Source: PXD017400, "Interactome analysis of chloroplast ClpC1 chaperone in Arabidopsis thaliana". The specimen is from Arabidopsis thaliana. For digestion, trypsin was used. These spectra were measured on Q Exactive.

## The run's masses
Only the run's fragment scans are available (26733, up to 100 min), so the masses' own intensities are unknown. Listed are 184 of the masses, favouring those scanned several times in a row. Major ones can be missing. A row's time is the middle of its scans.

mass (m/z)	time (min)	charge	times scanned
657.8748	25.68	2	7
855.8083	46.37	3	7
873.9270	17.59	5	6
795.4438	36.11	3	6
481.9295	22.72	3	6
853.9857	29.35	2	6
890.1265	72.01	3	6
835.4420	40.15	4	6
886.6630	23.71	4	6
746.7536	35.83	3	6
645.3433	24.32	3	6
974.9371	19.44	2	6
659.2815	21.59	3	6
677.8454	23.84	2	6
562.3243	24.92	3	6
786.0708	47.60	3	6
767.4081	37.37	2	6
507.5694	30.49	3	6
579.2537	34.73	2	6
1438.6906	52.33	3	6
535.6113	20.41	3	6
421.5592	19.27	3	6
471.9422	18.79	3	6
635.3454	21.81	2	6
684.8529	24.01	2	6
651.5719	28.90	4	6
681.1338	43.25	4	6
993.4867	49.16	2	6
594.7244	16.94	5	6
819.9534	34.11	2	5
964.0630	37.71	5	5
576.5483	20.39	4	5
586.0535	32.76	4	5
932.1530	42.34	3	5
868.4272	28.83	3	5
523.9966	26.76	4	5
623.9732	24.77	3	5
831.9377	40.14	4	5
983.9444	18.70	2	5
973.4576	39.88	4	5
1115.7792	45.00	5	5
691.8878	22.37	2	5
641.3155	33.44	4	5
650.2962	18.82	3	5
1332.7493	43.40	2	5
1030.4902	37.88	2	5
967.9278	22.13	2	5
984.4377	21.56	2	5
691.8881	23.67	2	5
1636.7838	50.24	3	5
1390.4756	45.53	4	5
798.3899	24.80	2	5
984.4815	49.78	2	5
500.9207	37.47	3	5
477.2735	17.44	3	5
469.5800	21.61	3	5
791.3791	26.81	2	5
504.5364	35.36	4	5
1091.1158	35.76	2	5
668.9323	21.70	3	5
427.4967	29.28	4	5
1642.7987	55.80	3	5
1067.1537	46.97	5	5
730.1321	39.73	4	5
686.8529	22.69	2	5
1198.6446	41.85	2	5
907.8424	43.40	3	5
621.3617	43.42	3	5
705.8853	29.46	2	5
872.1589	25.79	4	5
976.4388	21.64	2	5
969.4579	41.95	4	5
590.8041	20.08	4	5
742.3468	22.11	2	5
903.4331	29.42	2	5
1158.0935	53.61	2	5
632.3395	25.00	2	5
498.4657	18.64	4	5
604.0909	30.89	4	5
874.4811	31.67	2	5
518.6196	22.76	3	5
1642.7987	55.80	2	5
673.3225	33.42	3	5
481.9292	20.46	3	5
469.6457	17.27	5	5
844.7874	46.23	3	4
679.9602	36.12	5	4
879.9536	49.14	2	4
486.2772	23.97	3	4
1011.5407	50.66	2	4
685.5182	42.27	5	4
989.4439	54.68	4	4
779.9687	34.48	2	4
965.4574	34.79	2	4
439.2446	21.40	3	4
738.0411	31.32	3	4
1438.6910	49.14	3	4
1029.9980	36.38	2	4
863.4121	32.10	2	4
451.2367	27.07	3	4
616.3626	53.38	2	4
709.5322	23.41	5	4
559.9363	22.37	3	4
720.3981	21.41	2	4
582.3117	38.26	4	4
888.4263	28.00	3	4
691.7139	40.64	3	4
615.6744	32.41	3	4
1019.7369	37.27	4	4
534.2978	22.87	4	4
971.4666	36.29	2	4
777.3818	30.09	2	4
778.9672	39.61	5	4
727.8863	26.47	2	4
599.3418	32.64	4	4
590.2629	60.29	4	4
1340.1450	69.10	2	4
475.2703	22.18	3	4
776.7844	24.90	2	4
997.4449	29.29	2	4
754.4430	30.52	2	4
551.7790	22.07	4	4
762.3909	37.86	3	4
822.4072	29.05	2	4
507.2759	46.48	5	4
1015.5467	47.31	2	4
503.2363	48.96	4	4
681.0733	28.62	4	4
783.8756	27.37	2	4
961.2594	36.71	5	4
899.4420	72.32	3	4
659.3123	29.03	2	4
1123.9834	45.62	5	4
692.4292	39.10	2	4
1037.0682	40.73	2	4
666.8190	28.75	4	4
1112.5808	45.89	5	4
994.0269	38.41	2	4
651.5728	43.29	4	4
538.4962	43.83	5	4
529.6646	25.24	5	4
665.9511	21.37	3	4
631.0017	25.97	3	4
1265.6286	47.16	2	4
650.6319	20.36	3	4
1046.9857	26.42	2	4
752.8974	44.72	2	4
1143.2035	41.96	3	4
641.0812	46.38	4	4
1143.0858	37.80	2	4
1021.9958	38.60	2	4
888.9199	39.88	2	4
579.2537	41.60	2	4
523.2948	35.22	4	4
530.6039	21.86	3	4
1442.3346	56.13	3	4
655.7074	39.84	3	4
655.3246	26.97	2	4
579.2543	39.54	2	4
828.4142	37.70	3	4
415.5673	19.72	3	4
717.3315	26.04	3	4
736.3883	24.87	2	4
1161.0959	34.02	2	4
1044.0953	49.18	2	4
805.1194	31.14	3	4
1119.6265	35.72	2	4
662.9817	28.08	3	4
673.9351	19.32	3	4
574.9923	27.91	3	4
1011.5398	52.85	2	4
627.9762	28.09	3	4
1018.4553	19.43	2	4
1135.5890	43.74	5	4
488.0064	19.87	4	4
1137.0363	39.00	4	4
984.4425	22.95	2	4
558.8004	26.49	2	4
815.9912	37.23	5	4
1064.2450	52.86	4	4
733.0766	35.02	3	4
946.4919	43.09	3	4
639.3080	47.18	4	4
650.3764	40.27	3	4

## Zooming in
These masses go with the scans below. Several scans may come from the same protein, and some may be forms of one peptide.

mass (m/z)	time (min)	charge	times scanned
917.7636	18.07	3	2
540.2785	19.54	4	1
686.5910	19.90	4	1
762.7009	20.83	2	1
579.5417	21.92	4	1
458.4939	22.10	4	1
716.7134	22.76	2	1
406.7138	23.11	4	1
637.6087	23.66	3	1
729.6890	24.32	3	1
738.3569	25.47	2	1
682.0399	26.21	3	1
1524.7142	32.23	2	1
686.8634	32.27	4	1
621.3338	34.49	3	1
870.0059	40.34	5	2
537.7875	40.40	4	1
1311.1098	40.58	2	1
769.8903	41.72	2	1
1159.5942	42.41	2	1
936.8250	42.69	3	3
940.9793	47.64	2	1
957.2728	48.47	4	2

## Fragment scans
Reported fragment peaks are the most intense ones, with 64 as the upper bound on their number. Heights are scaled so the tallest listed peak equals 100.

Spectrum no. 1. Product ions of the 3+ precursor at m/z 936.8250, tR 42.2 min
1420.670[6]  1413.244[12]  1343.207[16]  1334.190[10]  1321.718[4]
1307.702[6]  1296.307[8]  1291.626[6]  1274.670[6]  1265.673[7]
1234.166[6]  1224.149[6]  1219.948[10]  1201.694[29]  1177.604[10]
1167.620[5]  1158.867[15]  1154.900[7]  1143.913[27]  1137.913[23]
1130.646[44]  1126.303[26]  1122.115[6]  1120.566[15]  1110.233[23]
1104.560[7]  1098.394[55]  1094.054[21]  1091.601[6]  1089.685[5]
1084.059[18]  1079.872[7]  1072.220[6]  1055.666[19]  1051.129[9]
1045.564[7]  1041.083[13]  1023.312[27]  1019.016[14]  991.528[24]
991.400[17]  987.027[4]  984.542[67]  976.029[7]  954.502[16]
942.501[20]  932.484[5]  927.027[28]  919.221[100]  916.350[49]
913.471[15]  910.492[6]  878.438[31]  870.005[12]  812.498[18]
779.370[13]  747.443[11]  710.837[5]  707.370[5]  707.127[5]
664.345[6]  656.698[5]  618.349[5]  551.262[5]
Best candidate: unassigned

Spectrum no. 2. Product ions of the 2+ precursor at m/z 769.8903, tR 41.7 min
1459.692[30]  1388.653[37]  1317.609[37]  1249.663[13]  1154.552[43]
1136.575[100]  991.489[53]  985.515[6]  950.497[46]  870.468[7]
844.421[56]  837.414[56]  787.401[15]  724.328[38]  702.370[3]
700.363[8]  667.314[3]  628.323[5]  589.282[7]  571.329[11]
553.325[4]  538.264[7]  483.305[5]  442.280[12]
Best candidate: ASMIWIIGEYAER (confidence 0.99)
What each peak is: 538.264 y4 | 589.282 b5 | 667.314 y5 | 702.370 b6 | 724.328 y6 | 837.414 y7 | 950.497 y8 | 1136.575 y9 | 1249.663 y10

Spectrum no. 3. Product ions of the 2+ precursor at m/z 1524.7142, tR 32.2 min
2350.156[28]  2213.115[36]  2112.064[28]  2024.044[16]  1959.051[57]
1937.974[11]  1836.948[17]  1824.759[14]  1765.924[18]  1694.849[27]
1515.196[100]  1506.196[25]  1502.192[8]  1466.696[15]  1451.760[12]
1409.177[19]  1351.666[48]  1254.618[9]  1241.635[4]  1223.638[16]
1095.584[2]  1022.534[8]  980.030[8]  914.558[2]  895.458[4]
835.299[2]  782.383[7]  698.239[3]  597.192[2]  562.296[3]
Best candidate: DDDGHGTHTSSTAAGSVVEGASLLGYASGTAR picked at isotope +1 (confidence 0.99)
What each peak is: 562.296 y6 | 597.192 b6 | 698.239 b7 | 782.383 y8 | 835.299 b8 | 895.458 y9 | 1095.584 y11 | 1223.638 y13 | 1254.618 y27++ | 1351.666 y29++ | 1409.177 y30++ | 1451.760 y15 | 1466.696 y31++ | 1515.196 precursor-H2O++ | 1765.924 y19 | 1824.759 b19 | 1836.948 y20 | 1937.974 y21 | 2112.064 y23 | 2213.115 y24 | 2350.156 y25

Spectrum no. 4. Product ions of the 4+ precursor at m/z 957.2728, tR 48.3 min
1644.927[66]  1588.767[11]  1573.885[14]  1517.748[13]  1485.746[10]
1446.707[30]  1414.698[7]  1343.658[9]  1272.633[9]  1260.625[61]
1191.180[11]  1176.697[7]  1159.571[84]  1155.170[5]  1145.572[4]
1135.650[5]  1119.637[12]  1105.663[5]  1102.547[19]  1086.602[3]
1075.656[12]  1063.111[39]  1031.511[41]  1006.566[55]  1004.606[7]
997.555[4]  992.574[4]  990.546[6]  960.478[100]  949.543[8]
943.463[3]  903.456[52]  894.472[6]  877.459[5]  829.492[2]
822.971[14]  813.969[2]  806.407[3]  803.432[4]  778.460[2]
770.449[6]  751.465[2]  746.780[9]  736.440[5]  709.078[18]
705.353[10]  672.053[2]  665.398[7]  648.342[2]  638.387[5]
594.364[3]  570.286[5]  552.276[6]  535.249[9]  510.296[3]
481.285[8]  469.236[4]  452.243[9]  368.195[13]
Best candidate: GPNSITPNILKPDLIAPGVNILAAWTGAAGPTGLASDSR (confidence 0.99)
What each peak is: 368.195 PGVN internal | 469.236 b5 | 510.296 PDLIA internal | 535.249 y5 | 552.276 b6-H2O | 570.286 b6 | 594.364 PGVNIL internal | 648.342 y6 | 705.353 y7 | 778.460 b15-H2O++ | 806.407 y8 | 813.969 b16-H2O++ | 822.971 b16++ | 894.472 b9 | 903.456 y9 | 943.463 y10-NH3 | 949.543 b19++ | 960.478 y10 | 997.555 b20-H2O++ | 1006.566 b20++ | 1031.511 y11 | 1063.111 b21++ | 1102.547 y12 | 1119.637 b22++ | 1135.650 b11 | 1155.170 b23++ | 1159.571 y13 | 1260.625 y14 | 1446.707 y15 | 1517.748 y16 | 1573.885 b15 | 1588.767 y17 | 1644.927 b16

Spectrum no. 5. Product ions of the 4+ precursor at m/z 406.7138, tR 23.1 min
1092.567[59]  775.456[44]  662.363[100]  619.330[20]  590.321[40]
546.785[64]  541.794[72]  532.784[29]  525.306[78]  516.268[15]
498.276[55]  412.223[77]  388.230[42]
Best candidate: FAPEPSGYLHIGHAK (confidence 0.99)
What each peak is: 388.230 y7++ | 412.223 y4 | 498.276 y9++ | 525.306 y5 | 532.784 y10-H2O++ | 541.794 y10++ | 590.321 y11++ | 662.363 y6 | 775.456 y7

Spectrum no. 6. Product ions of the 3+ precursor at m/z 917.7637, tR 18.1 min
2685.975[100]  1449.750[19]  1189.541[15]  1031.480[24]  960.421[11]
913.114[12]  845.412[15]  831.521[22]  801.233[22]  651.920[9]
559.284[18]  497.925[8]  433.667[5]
Best candidate: LSSENKDASQSTVSQSAADASQPEASR (confidence 0.60) or other (confidence 0.40)
What each peak is: 559.284 y5 | 845.412 b8 | 960.421 y9 | 1031.480 y10 | 1189.541 y12

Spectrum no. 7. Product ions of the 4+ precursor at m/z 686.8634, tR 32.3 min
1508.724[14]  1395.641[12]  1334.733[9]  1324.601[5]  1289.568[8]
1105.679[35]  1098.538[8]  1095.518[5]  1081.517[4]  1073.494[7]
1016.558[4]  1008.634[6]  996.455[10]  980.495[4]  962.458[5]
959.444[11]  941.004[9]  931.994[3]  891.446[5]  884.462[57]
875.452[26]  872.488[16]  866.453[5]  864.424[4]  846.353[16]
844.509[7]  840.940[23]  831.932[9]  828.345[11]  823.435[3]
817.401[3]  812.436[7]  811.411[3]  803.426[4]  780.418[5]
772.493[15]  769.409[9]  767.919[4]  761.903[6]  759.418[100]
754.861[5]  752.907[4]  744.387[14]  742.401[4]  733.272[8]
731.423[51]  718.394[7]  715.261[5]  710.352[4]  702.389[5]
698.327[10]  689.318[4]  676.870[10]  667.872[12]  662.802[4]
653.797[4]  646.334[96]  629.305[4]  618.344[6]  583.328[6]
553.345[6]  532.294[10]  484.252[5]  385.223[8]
Best candidate: no peptide assigned

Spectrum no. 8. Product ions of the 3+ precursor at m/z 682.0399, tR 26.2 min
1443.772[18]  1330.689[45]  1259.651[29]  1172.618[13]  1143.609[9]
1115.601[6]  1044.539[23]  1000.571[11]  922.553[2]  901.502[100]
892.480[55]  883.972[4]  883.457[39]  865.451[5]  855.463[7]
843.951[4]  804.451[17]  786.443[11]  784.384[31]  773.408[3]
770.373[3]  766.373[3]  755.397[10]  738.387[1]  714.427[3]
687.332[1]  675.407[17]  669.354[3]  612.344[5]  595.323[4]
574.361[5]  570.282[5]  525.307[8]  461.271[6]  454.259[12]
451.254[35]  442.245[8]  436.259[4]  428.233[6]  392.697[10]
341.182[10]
Best candidate: no confident match

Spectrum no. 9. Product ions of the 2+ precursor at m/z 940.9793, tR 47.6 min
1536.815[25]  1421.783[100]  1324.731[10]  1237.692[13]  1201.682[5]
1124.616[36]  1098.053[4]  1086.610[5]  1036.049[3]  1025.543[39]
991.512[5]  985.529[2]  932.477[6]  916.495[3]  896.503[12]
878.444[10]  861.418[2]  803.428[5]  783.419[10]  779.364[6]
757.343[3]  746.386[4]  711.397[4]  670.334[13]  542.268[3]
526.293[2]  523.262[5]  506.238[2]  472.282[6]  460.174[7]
Best candidate: TDQDPSLVELLFQYGR (confidence 0.99)
What each peak is: 460.174 b4 | 506.238 y4-NH3 | 523.262 y4 | 526.293 PSLVE internal | 670.334 y5 | 711.397 y12++ | 757.343 b7 | 783.419 y6 | 896.503 y7 | 1025.543 y8 | 1124.616 y9 | 1237.692 y10 | 1324.731 y11 | 1421.783 y12 | 1536.815 y13

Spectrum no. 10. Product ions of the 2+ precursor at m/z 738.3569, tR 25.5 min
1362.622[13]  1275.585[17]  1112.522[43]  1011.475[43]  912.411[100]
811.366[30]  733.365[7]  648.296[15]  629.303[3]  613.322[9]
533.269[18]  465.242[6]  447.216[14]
Best candidate: LSYTVTYDAEASR (confidence 0.99)
What each peak is: 465.242 b4 | 533.269 y5 | 629.303 y11-H2O++ | 648.296 y6 | 811.366 y7 | 912.411 y8 | 1011.475 y9 | 1112.522 y10 | 1275.585 y11 | 1362.622 y12

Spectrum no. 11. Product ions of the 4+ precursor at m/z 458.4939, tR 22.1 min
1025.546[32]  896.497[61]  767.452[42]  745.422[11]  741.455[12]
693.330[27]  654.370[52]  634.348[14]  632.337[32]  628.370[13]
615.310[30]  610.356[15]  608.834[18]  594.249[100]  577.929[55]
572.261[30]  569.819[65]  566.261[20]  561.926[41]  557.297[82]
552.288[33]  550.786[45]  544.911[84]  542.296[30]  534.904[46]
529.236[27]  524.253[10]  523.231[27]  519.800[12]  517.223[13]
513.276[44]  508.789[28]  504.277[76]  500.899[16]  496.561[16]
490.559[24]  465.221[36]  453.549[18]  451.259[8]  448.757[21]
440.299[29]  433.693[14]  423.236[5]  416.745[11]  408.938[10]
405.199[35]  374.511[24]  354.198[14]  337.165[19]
Best candidate: HQAQEVLEELDVHKR (confidence 0.99)
What each peak is: 337.165 b3 | 448.757 y7++ | 465.221 b4 | 504.277 y8-H2O++ | 513.276 y8++ | 569.819 y9++ | 654.370 y5 | 693.330 b6 | 767.452 y6 | 896.497 y7 | 1025.546 y8

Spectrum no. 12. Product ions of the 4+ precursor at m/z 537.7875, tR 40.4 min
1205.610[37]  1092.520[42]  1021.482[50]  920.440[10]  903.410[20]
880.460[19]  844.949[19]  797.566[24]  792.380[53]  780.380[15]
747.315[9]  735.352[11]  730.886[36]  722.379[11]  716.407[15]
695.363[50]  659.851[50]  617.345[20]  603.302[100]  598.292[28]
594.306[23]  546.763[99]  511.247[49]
Best candidate: GALFADLAALLATQGHHDQAK (confidence 0.99)
What each peak is: 511.247 y9++ | 546.763 y10++ | 594.306 y11-H2O++ | 598.292 y5 | 603.302 y11++ | 659.851 y12++ | 695.363 y13++ | 722.379 y14-NH3++ | 730.886 y14++ | 735.352 y6 | 792.380 y7 | 844.949 y16++ | 880.460 y17++ | 903.410 y8-NH3 | 920.440 y8 | 1021.482 y9 | 1092.520 y10 | 1205.610 y11

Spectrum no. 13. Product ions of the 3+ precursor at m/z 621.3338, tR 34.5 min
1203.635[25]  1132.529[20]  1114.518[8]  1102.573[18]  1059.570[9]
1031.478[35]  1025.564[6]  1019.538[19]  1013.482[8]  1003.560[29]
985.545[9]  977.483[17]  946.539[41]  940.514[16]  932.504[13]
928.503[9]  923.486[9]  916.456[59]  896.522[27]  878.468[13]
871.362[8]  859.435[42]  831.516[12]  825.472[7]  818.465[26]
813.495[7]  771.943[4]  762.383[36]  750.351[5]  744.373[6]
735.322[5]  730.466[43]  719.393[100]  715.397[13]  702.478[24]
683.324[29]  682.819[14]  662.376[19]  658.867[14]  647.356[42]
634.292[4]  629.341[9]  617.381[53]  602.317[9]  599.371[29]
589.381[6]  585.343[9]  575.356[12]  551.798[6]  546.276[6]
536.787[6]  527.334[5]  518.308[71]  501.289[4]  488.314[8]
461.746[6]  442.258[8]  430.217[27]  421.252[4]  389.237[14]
Best candidate: RVLFTLTDGPDEPFVR (confidence 0.99)
What each peak is: 421.252 y3 | 430.217 y7++ | 501.289 y4-NH3 | 518.308 y4 | 589.381 a5 | 599.371 b5-H2O | 617.381 b5 | 629.341 y5-H2O | 647.356 y5 | 730.466 b6 | 744.373 y6-H2O | 762.383 y6 | 813.495 b7-H2O | 831.516 b7 | 859.435 y7 | 916.456 y8 | 946.539 b8 | 985.545 b9-H2O | 1003.560 b9 | 1013.482 y9-H2O | 1031.478 y9 | 1114.518 y10-H2O | 1132.529 y10

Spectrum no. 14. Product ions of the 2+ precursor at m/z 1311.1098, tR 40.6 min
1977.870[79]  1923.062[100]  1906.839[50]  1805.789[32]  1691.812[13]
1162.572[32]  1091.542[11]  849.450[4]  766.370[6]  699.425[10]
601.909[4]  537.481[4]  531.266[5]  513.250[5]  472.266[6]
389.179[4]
Best candidate: TAGGPFIATSYDYDAPLDEYGLER (confidence 0.90)
What each peak is: 513.250 b6-H2O | 531.266 b6 | 766.370 y6 | 1091.542 y9 | 1162.572 y10 | 1805.789 y15 | 1906.839 y16 | 1977.870 y17

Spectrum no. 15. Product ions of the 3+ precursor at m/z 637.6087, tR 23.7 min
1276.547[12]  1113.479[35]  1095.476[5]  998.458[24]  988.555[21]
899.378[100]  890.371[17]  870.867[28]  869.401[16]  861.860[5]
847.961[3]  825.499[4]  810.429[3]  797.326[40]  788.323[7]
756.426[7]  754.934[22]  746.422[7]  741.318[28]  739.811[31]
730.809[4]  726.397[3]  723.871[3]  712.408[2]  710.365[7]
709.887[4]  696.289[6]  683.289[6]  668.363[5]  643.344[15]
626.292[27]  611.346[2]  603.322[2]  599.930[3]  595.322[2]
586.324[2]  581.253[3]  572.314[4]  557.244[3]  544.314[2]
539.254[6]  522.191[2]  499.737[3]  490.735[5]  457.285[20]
Best candidate: IGFDSDYDEKDSSYNR (confidence 0.75) or other (confidence 0.25)
What each peak is: 499.737 y8++ | 539.254 y4 | 557.244 y9++ | 626.292 y5 | 696.289 y11++ | 730.809 y12-H2O++ | 739.811 y12++ | 741.318 y6 | 788.323 y13-H2O++ | 797.326 y13++ | 861.860 y14-H2O++ | 869.401 y7 | 870.867 y14++ | 890.371 y15-H2O++ | 899.378 y15++ | 998.458 y8 | 1095.476 y9-H2O | 1113.479 y9 | 1276.547 y10

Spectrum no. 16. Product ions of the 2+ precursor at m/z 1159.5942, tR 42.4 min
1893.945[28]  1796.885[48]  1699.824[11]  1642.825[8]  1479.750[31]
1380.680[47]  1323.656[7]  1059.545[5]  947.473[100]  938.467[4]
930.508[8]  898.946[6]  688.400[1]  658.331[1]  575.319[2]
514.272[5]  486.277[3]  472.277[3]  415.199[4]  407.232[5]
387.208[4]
Best candidate: no confident match

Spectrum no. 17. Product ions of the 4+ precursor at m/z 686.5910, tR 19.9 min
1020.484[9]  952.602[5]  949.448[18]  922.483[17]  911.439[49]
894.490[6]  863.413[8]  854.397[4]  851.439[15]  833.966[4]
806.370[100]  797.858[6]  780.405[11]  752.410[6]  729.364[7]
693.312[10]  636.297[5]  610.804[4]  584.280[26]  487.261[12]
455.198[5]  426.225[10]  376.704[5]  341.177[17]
Best candidate: NRPSEPVAAPLPQNDHAGYGGQPAGSR (confidence 0.90)
What each peak is: 426.225 b8++ | 487.261 y5 | 584.280 b5 | 729.364 y8 | 752.410 a7 | 780.405 b7 | 797.858 y16-NH3++ | 806.370 y16++ | 851.439 b8 | 854.397 y17-NH3++ | 911.439 y18++ | 922.483 b9 | 949.448 y10 | 1020.484 y11

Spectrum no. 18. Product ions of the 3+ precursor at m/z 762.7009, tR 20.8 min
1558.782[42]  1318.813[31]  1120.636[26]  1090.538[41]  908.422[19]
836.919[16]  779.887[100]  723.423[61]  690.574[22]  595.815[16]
Best candidate: DQVEAANPGTNVSVSKDHFDR (confidence 0.60) or other (confidence 0.40)
What each peak is: 779.887 y14++ | 836.919 y15++ | 1090.538 y9 | 1558.782 y14

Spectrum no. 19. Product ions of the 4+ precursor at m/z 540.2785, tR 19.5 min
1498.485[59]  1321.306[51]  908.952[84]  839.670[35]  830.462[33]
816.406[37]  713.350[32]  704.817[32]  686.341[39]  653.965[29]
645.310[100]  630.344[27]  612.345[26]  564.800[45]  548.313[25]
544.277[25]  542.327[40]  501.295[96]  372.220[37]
Best candidate: VIEADSNIEKNDSLEPEKK (confidence 0.90)
What each peak is: 372.220 y6++ | 501.295 y4 | 544.277 y14+++ | 612.345 y5-H2O | 630.344 y5 | 830.462 y7 | 908.952 y16++

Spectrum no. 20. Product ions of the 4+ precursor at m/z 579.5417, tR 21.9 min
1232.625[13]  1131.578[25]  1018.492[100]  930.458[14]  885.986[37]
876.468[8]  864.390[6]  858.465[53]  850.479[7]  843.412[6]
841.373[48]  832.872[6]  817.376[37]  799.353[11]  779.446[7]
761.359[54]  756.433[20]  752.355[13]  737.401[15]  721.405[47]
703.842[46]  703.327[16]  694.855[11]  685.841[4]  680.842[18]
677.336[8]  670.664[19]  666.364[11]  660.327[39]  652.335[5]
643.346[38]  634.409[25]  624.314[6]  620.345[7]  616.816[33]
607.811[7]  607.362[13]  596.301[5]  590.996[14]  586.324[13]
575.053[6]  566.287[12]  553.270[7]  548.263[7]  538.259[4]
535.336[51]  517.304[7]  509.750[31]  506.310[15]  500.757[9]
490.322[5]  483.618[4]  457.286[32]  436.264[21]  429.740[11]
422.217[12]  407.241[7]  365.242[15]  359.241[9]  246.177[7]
Best candidate: KHVAVVC[Carbamidomethyl]DSSTIC[Carbamidomethyl]HNTFLAR (confidence 0.99)
What each peak is: 359.241 y3 | 407.241 HVAV internal | 429.740 y7++ | 436.264 b4 | 506.310 y4 | 509.750 y8++ | 535.336 b5 | 566.287 y9++ | 607.362 y5 | 607.811 y10-H2O++ | 616.816 y10++ | 634.409 b6 | 660.327 y11++ | 703.842 y12++ | 721.405 y6 | 752.355 y13-H2O++ | 761.359 y13++ | 832.872 y14-NH3++ | 841.373 y14++ | 858.465 y7 | 1018.492 y8 | 1131.578 y9 | 1232.625 y10

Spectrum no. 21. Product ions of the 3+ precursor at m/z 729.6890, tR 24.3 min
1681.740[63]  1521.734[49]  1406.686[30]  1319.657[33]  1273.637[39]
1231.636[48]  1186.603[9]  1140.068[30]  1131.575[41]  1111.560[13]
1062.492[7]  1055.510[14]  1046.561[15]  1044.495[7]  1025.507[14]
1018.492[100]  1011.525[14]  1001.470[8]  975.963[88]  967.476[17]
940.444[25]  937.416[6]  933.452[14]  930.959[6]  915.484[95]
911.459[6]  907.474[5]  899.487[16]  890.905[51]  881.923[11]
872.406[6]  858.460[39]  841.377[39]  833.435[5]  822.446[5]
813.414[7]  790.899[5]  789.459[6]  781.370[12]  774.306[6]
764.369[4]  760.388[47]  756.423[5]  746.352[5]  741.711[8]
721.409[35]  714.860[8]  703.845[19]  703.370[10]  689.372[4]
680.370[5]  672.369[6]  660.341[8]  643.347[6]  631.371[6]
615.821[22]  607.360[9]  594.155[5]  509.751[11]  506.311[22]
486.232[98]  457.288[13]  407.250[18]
Compared with scan 20, the neutral mass is about 128.09 Da lighter. The peaks in common include scan 20's y5, y6, y7, y8, y8++, y9, y11++ and y12++. Shifted by that mass: that scan's b6 to 506.311 (b5 here).
Best candidate: HVAVVC[Carbamidomethyl]DSSTIC[Carbamidomethyl]HNTFLAR (confidence 0.99)
What each peak is: 506.311 b5 | 509.751 y8++ | 607.360 y5 | 660.341 y11++ | 703.845 y12++ | 721.409 y6 | 781.370 b7 | 841.377 b15++ | 858.460 y7 | 890.905 y15++ | 937.416 b9-H2O | 940.444 y16++ | 975.963 y17++ | 1001.470 y8-NH3 | 1018.492 y8 | 1025.507 y18++ | 1131.575 y9 | 1319.657 y11 | 1406.686 y12 | 1521.734 y13 | 1681.740 b15

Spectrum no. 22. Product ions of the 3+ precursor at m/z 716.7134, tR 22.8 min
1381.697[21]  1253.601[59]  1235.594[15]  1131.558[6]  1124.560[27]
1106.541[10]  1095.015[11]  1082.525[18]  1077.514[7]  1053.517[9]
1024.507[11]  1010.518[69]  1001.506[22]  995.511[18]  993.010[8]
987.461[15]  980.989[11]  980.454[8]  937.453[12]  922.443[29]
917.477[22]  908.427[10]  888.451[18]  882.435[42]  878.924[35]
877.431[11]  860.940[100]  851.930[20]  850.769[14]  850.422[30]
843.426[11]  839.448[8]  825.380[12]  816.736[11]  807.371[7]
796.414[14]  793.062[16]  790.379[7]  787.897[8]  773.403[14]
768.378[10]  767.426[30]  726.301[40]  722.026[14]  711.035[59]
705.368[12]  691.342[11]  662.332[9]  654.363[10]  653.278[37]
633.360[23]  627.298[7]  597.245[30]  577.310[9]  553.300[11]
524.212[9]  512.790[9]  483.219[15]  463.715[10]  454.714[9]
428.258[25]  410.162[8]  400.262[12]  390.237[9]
Best candidate: KGEIPELKEELNSQYKDK (confidence 0.99)
What each peak is: 390.237 y3 | 428.258 b4 | 512.790 b9++ | 553.300 y4 | 577.310 b10++ | 627.298 y10++ | 691.342 y11++ | 711.035 precursor-NH3+++ | 767.426 b7 | 768.378 y6 | 851.930 y14-H2O++ | 860.940 y14++ | 882.435 y7 | 917.477 y15++ | 993.010 b17-NH3++ | 995.511 y8 | 1001.506 b17++ | 1010.518 y17++ | 1106.541 y9-H2O | 1124.560 y9 | 1235.594 y10-H2O | 1253.601 y10 | 1381.697 y11

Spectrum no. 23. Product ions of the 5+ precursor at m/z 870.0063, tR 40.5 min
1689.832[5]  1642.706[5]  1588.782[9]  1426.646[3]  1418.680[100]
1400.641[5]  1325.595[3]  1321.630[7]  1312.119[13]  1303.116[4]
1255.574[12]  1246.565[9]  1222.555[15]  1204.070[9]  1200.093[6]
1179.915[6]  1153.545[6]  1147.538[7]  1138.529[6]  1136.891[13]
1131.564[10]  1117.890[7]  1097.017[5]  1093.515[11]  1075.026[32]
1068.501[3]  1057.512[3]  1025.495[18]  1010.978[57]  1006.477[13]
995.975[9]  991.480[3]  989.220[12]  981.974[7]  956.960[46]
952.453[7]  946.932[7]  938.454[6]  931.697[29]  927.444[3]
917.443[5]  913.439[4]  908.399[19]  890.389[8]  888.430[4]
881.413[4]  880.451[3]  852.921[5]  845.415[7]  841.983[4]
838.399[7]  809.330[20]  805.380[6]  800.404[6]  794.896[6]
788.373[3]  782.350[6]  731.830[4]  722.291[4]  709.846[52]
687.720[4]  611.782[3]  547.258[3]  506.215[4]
Best candidate: no reliable match

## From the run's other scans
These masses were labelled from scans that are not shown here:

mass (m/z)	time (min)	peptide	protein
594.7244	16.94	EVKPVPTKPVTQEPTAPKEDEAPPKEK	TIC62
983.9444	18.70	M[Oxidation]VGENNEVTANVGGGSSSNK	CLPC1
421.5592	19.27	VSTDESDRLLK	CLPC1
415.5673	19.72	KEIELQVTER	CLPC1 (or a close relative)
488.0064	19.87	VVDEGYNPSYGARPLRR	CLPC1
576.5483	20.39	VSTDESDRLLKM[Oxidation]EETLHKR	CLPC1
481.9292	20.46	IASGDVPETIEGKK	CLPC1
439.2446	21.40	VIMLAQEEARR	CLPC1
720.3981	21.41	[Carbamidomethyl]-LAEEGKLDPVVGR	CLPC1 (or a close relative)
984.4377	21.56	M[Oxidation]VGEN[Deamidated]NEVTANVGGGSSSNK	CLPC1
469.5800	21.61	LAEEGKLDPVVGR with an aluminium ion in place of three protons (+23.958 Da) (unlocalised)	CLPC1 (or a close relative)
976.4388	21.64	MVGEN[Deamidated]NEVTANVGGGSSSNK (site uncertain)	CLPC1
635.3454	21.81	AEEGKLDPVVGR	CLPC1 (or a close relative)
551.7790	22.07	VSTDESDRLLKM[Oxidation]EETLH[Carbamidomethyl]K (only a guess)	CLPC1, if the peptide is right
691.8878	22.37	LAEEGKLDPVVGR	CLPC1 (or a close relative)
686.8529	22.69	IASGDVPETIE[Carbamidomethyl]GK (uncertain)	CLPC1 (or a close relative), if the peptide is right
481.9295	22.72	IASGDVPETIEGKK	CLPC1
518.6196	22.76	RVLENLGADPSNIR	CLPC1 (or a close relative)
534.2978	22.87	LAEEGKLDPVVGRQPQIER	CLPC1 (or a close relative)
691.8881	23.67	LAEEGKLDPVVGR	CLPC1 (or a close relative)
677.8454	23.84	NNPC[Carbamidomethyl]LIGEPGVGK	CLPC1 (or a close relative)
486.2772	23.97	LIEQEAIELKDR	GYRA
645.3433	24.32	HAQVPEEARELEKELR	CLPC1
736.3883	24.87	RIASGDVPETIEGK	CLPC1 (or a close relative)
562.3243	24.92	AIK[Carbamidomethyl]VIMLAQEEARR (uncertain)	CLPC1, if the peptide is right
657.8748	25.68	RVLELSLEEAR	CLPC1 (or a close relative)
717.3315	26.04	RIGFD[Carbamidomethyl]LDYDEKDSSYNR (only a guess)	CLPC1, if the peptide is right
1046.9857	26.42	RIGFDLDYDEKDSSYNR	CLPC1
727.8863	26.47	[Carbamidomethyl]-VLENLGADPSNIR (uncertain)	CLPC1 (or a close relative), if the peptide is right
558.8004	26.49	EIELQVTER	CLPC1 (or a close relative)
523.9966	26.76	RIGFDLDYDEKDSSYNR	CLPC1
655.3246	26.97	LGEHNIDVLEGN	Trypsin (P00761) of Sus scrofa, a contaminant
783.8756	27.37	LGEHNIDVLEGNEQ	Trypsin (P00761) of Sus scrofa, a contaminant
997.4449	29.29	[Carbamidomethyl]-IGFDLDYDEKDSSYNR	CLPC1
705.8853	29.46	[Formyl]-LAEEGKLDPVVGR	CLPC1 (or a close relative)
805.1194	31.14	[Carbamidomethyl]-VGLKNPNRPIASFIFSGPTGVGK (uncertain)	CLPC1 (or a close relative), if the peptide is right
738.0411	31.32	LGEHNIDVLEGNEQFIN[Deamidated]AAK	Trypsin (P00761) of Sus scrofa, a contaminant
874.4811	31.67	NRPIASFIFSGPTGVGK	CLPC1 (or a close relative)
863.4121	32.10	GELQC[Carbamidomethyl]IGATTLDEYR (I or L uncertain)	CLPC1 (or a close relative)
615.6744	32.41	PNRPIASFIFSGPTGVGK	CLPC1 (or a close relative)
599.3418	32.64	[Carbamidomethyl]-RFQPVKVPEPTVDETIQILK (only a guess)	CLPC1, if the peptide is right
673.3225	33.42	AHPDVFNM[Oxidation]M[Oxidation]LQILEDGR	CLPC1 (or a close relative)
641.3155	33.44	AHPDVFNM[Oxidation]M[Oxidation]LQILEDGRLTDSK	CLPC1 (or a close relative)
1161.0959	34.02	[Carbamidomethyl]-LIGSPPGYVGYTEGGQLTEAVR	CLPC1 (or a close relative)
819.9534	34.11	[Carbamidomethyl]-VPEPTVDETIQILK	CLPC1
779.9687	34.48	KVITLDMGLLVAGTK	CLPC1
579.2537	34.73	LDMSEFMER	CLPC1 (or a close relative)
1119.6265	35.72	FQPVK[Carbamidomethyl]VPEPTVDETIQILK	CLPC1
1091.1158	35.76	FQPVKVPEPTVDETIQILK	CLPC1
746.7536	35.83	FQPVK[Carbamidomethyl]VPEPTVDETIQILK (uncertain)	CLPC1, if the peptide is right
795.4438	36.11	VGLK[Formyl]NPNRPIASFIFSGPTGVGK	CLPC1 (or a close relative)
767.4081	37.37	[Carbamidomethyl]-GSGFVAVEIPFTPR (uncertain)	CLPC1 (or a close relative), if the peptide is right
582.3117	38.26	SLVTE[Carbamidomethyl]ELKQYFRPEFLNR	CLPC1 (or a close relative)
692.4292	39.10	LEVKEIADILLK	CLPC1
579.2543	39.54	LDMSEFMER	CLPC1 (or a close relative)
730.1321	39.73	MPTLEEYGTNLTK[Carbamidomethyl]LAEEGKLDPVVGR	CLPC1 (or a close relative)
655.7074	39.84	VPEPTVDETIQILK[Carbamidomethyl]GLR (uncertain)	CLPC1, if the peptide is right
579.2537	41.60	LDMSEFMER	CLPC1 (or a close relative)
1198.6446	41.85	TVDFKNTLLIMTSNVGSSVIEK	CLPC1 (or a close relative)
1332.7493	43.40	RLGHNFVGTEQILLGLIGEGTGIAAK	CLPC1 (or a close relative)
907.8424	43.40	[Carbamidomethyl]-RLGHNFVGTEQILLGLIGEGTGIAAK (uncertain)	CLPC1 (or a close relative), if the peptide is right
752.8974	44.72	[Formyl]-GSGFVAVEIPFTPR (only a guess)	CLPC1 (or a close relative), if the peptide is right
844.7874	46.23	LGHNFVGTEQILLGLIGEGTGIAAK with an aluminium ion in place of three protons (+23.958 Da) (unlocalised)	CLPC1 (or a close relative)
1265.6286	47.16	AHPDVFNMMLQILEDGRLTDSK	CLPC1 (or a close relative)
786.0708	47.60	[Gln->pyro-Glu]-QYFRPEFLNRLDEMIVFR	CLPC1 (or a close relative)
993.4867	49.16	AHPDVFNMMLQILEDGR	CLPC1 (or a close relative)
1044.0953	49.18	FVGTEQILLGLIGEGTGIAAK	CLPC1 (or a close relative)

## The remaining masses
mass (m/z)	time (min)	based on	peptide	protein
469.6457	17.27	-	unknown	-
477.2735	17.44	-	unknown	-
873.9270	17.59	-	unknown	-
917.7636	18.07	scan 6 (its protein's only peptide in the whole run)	LSSENKDASQSTVSQSAADASQPEASR (uncertain)	SWI3D, if the peptide is right (rests on one peptide)
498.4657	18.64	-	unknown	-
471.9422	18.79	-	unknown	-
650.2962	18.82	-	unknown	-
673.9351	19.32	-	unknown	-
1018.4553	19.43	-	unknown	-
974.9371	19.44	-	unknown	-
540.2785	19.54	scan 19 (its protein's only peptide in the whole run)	VIEADSNIEKNDSLEPEKK	Uncharacterized protein At2g22400 (Q9SJZ4) (rests on one peptide)
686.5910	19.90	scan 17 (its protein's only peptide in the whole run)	NRPSEPVAAPLPQNDHAGYGGQPAGSR	RH11 (rests on one peptide)
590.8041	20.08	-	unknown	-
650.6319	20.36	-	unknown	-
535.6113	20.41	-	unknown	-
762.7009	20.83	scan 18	DQVEAANPGTNVSVSKDHFDR (uncertain)	NOT10, if the peptide is right
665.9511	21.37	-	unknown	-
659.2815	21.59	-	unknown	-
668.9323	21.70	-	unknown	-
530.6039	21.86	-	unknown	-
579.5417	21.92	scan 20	KHVAVVC[Carbamidomethyl]DSSTIC[Carbamidomethyl]HNTFLAR	Helicase ATP-binding domain-containing protein (A0A5S9YAS0)
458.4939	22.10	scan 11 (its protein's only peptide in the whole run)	HQAQEVLEELDVHKR	LON1 (rests on one peptide)
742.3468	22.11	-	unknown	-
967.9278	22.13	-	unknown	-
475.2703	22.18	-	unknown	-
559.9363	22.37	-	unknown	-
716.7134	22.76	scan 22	KGEIPELKEELNSQYKDK	BETAB-AD (or a close relative)
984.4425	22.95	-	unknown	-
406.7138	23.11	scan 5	FAPEPSGYLHIGHAK	At5g26710
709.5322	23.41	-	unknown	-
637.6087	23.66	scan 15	IGFDSDYDEKDSSYNR (uncertain)	-
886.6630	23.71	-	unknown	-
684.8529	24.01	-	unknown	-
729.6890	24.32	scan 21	HVAVVC[Carbamidomethyl]DSSTIC[Carbamidomethyl]HNTFLAR	Helicase ATP-binding domain-containing protein (A0A5S9YAS0)
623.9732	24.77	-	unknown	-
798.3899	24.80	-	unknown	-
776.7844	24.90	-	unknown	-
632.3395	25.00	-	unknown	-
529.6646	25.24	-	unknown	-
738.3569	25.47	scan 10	LSYTVTYDAEASR	SBTI1.1
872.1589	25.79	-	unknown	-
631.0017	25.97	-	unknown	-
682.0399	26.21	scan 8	unknown	-
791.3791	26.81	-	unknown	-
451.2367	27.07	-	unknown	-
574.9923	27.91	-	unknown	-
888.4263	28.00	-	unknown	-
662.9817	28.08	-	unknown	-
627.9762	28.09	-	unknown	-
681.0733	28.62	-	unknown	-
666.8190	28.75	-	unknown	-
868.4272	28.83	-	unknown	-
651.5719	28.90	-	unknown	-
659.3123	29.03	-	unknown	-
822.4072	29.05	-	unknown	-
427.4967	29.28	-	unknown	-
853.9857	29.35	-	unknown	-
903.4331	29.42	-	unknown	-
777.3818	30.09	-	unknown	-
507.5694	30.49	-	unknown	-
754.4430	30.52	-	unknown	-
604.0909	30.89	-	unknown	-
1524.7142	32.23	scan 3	DDDGHGTHTSSTAAGSVVEGASLLGYASGTAR picked at isotope +1	SBT1.7
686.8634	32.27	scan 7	unknown	-
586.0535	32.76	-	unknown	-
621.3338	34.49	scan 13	RVLFTLTDGPDEPFVR	At5g26710
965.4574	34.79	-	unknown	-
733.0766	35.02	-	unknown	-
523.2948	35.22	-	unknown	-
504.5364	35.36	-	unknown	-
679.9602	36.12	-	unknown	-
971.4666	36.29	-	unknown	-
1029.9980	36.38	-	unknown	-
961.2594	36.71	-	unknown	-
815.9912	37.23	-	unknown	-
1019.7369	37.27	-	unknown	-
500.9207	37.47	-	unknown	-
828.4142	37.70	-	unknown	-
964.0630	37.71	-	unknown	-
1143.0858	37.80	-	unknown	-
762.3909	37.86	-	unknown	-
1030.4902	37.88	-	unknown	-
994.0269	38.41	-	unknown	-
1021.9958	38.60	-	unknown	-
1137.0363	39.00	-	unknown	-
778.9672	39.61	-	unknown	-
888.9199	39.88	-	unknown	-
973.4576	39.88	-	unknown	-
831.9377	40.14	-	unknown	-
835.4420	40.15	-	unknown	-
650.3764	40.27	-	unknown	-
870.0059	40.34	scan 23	unknown	-
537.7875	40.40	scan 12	GALFADLAALLATQGHHDQAK	NOT10
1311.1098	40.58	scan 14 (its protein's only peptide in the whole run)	TAGGPFIATSYDYDAPLDEYGLER	BGAL1 (rests on one peptide)
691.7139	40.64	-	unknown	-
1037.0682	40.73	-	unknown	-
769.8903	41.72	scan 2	ASMIWIIGEYAER	BETAB-AD (or a close relative)
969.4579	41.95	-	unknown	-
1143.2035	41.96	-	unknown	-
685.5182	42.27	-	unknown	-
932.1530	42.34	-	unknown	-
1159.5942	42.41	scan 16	unknown	-
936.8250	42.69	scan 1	unknown	-
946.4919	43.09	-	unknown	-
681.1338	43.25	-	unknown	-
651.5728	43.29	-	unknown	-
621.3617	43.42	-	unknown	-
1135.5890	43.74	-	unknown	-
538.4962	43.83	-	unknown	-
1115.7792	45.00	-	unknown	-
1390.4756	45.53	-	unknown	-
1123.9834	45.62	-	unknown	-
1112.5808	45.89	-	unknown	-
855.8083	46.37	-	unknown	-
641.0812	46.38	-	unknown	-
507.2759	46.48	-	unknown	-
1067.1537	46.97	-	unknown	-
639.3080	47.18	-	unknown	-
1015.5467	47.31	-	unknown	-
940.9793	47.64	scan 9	TDQDPSLVELLFQYGR	FUC95A
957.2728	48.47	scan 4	GPNSITPNILKPDLIAPGVNILAAWTGAAGPTGLASDSR	SBT1.7
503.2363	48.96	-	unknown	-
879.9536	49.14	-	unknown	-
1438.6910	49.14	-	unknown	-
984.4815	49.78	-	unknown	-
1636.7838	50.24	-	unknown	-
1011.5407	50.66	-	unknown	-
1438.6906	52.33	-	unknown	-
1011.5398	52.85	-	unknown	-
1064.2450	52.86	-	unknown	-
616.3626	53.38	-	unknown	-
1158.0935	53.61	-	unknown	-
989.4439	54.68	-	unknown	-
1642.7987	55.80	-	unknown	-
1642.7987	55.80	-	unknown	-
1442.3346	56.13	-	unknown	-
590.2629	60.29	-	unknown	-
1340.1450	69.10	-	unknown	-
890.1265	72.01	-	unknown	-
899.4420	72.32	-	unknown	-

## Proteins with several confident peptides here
- Scans 2 and 22: 2 peptides of Beta-adaptin-like protein B (BETAB-AD, Q9SUS3). These scans cover residues 14-31 and 446-458 of its 894 residues. Each could also come from a close relative.
- Scans 3 and 4: 2 peptides of Subtilisin-like protease SBT1.7 (SBT1.7, O65351). These scans cover residues 208-239 and 493-531 of its 757 residues.
- Scans 5 and 13: 2 peptides of Glutamate--tRNA ligase, cytoplasmic (At5g26710, O82462). These scans cover residues 218-232 and 531-546 of its 719 residues.
- Scans 20 and 21: 2 peptides of Helicase ATP-binding domain-containing protein (C24_LOCUS23628, A0A5S9YAS0). These scans cover residues 908-927 of its 961 residues.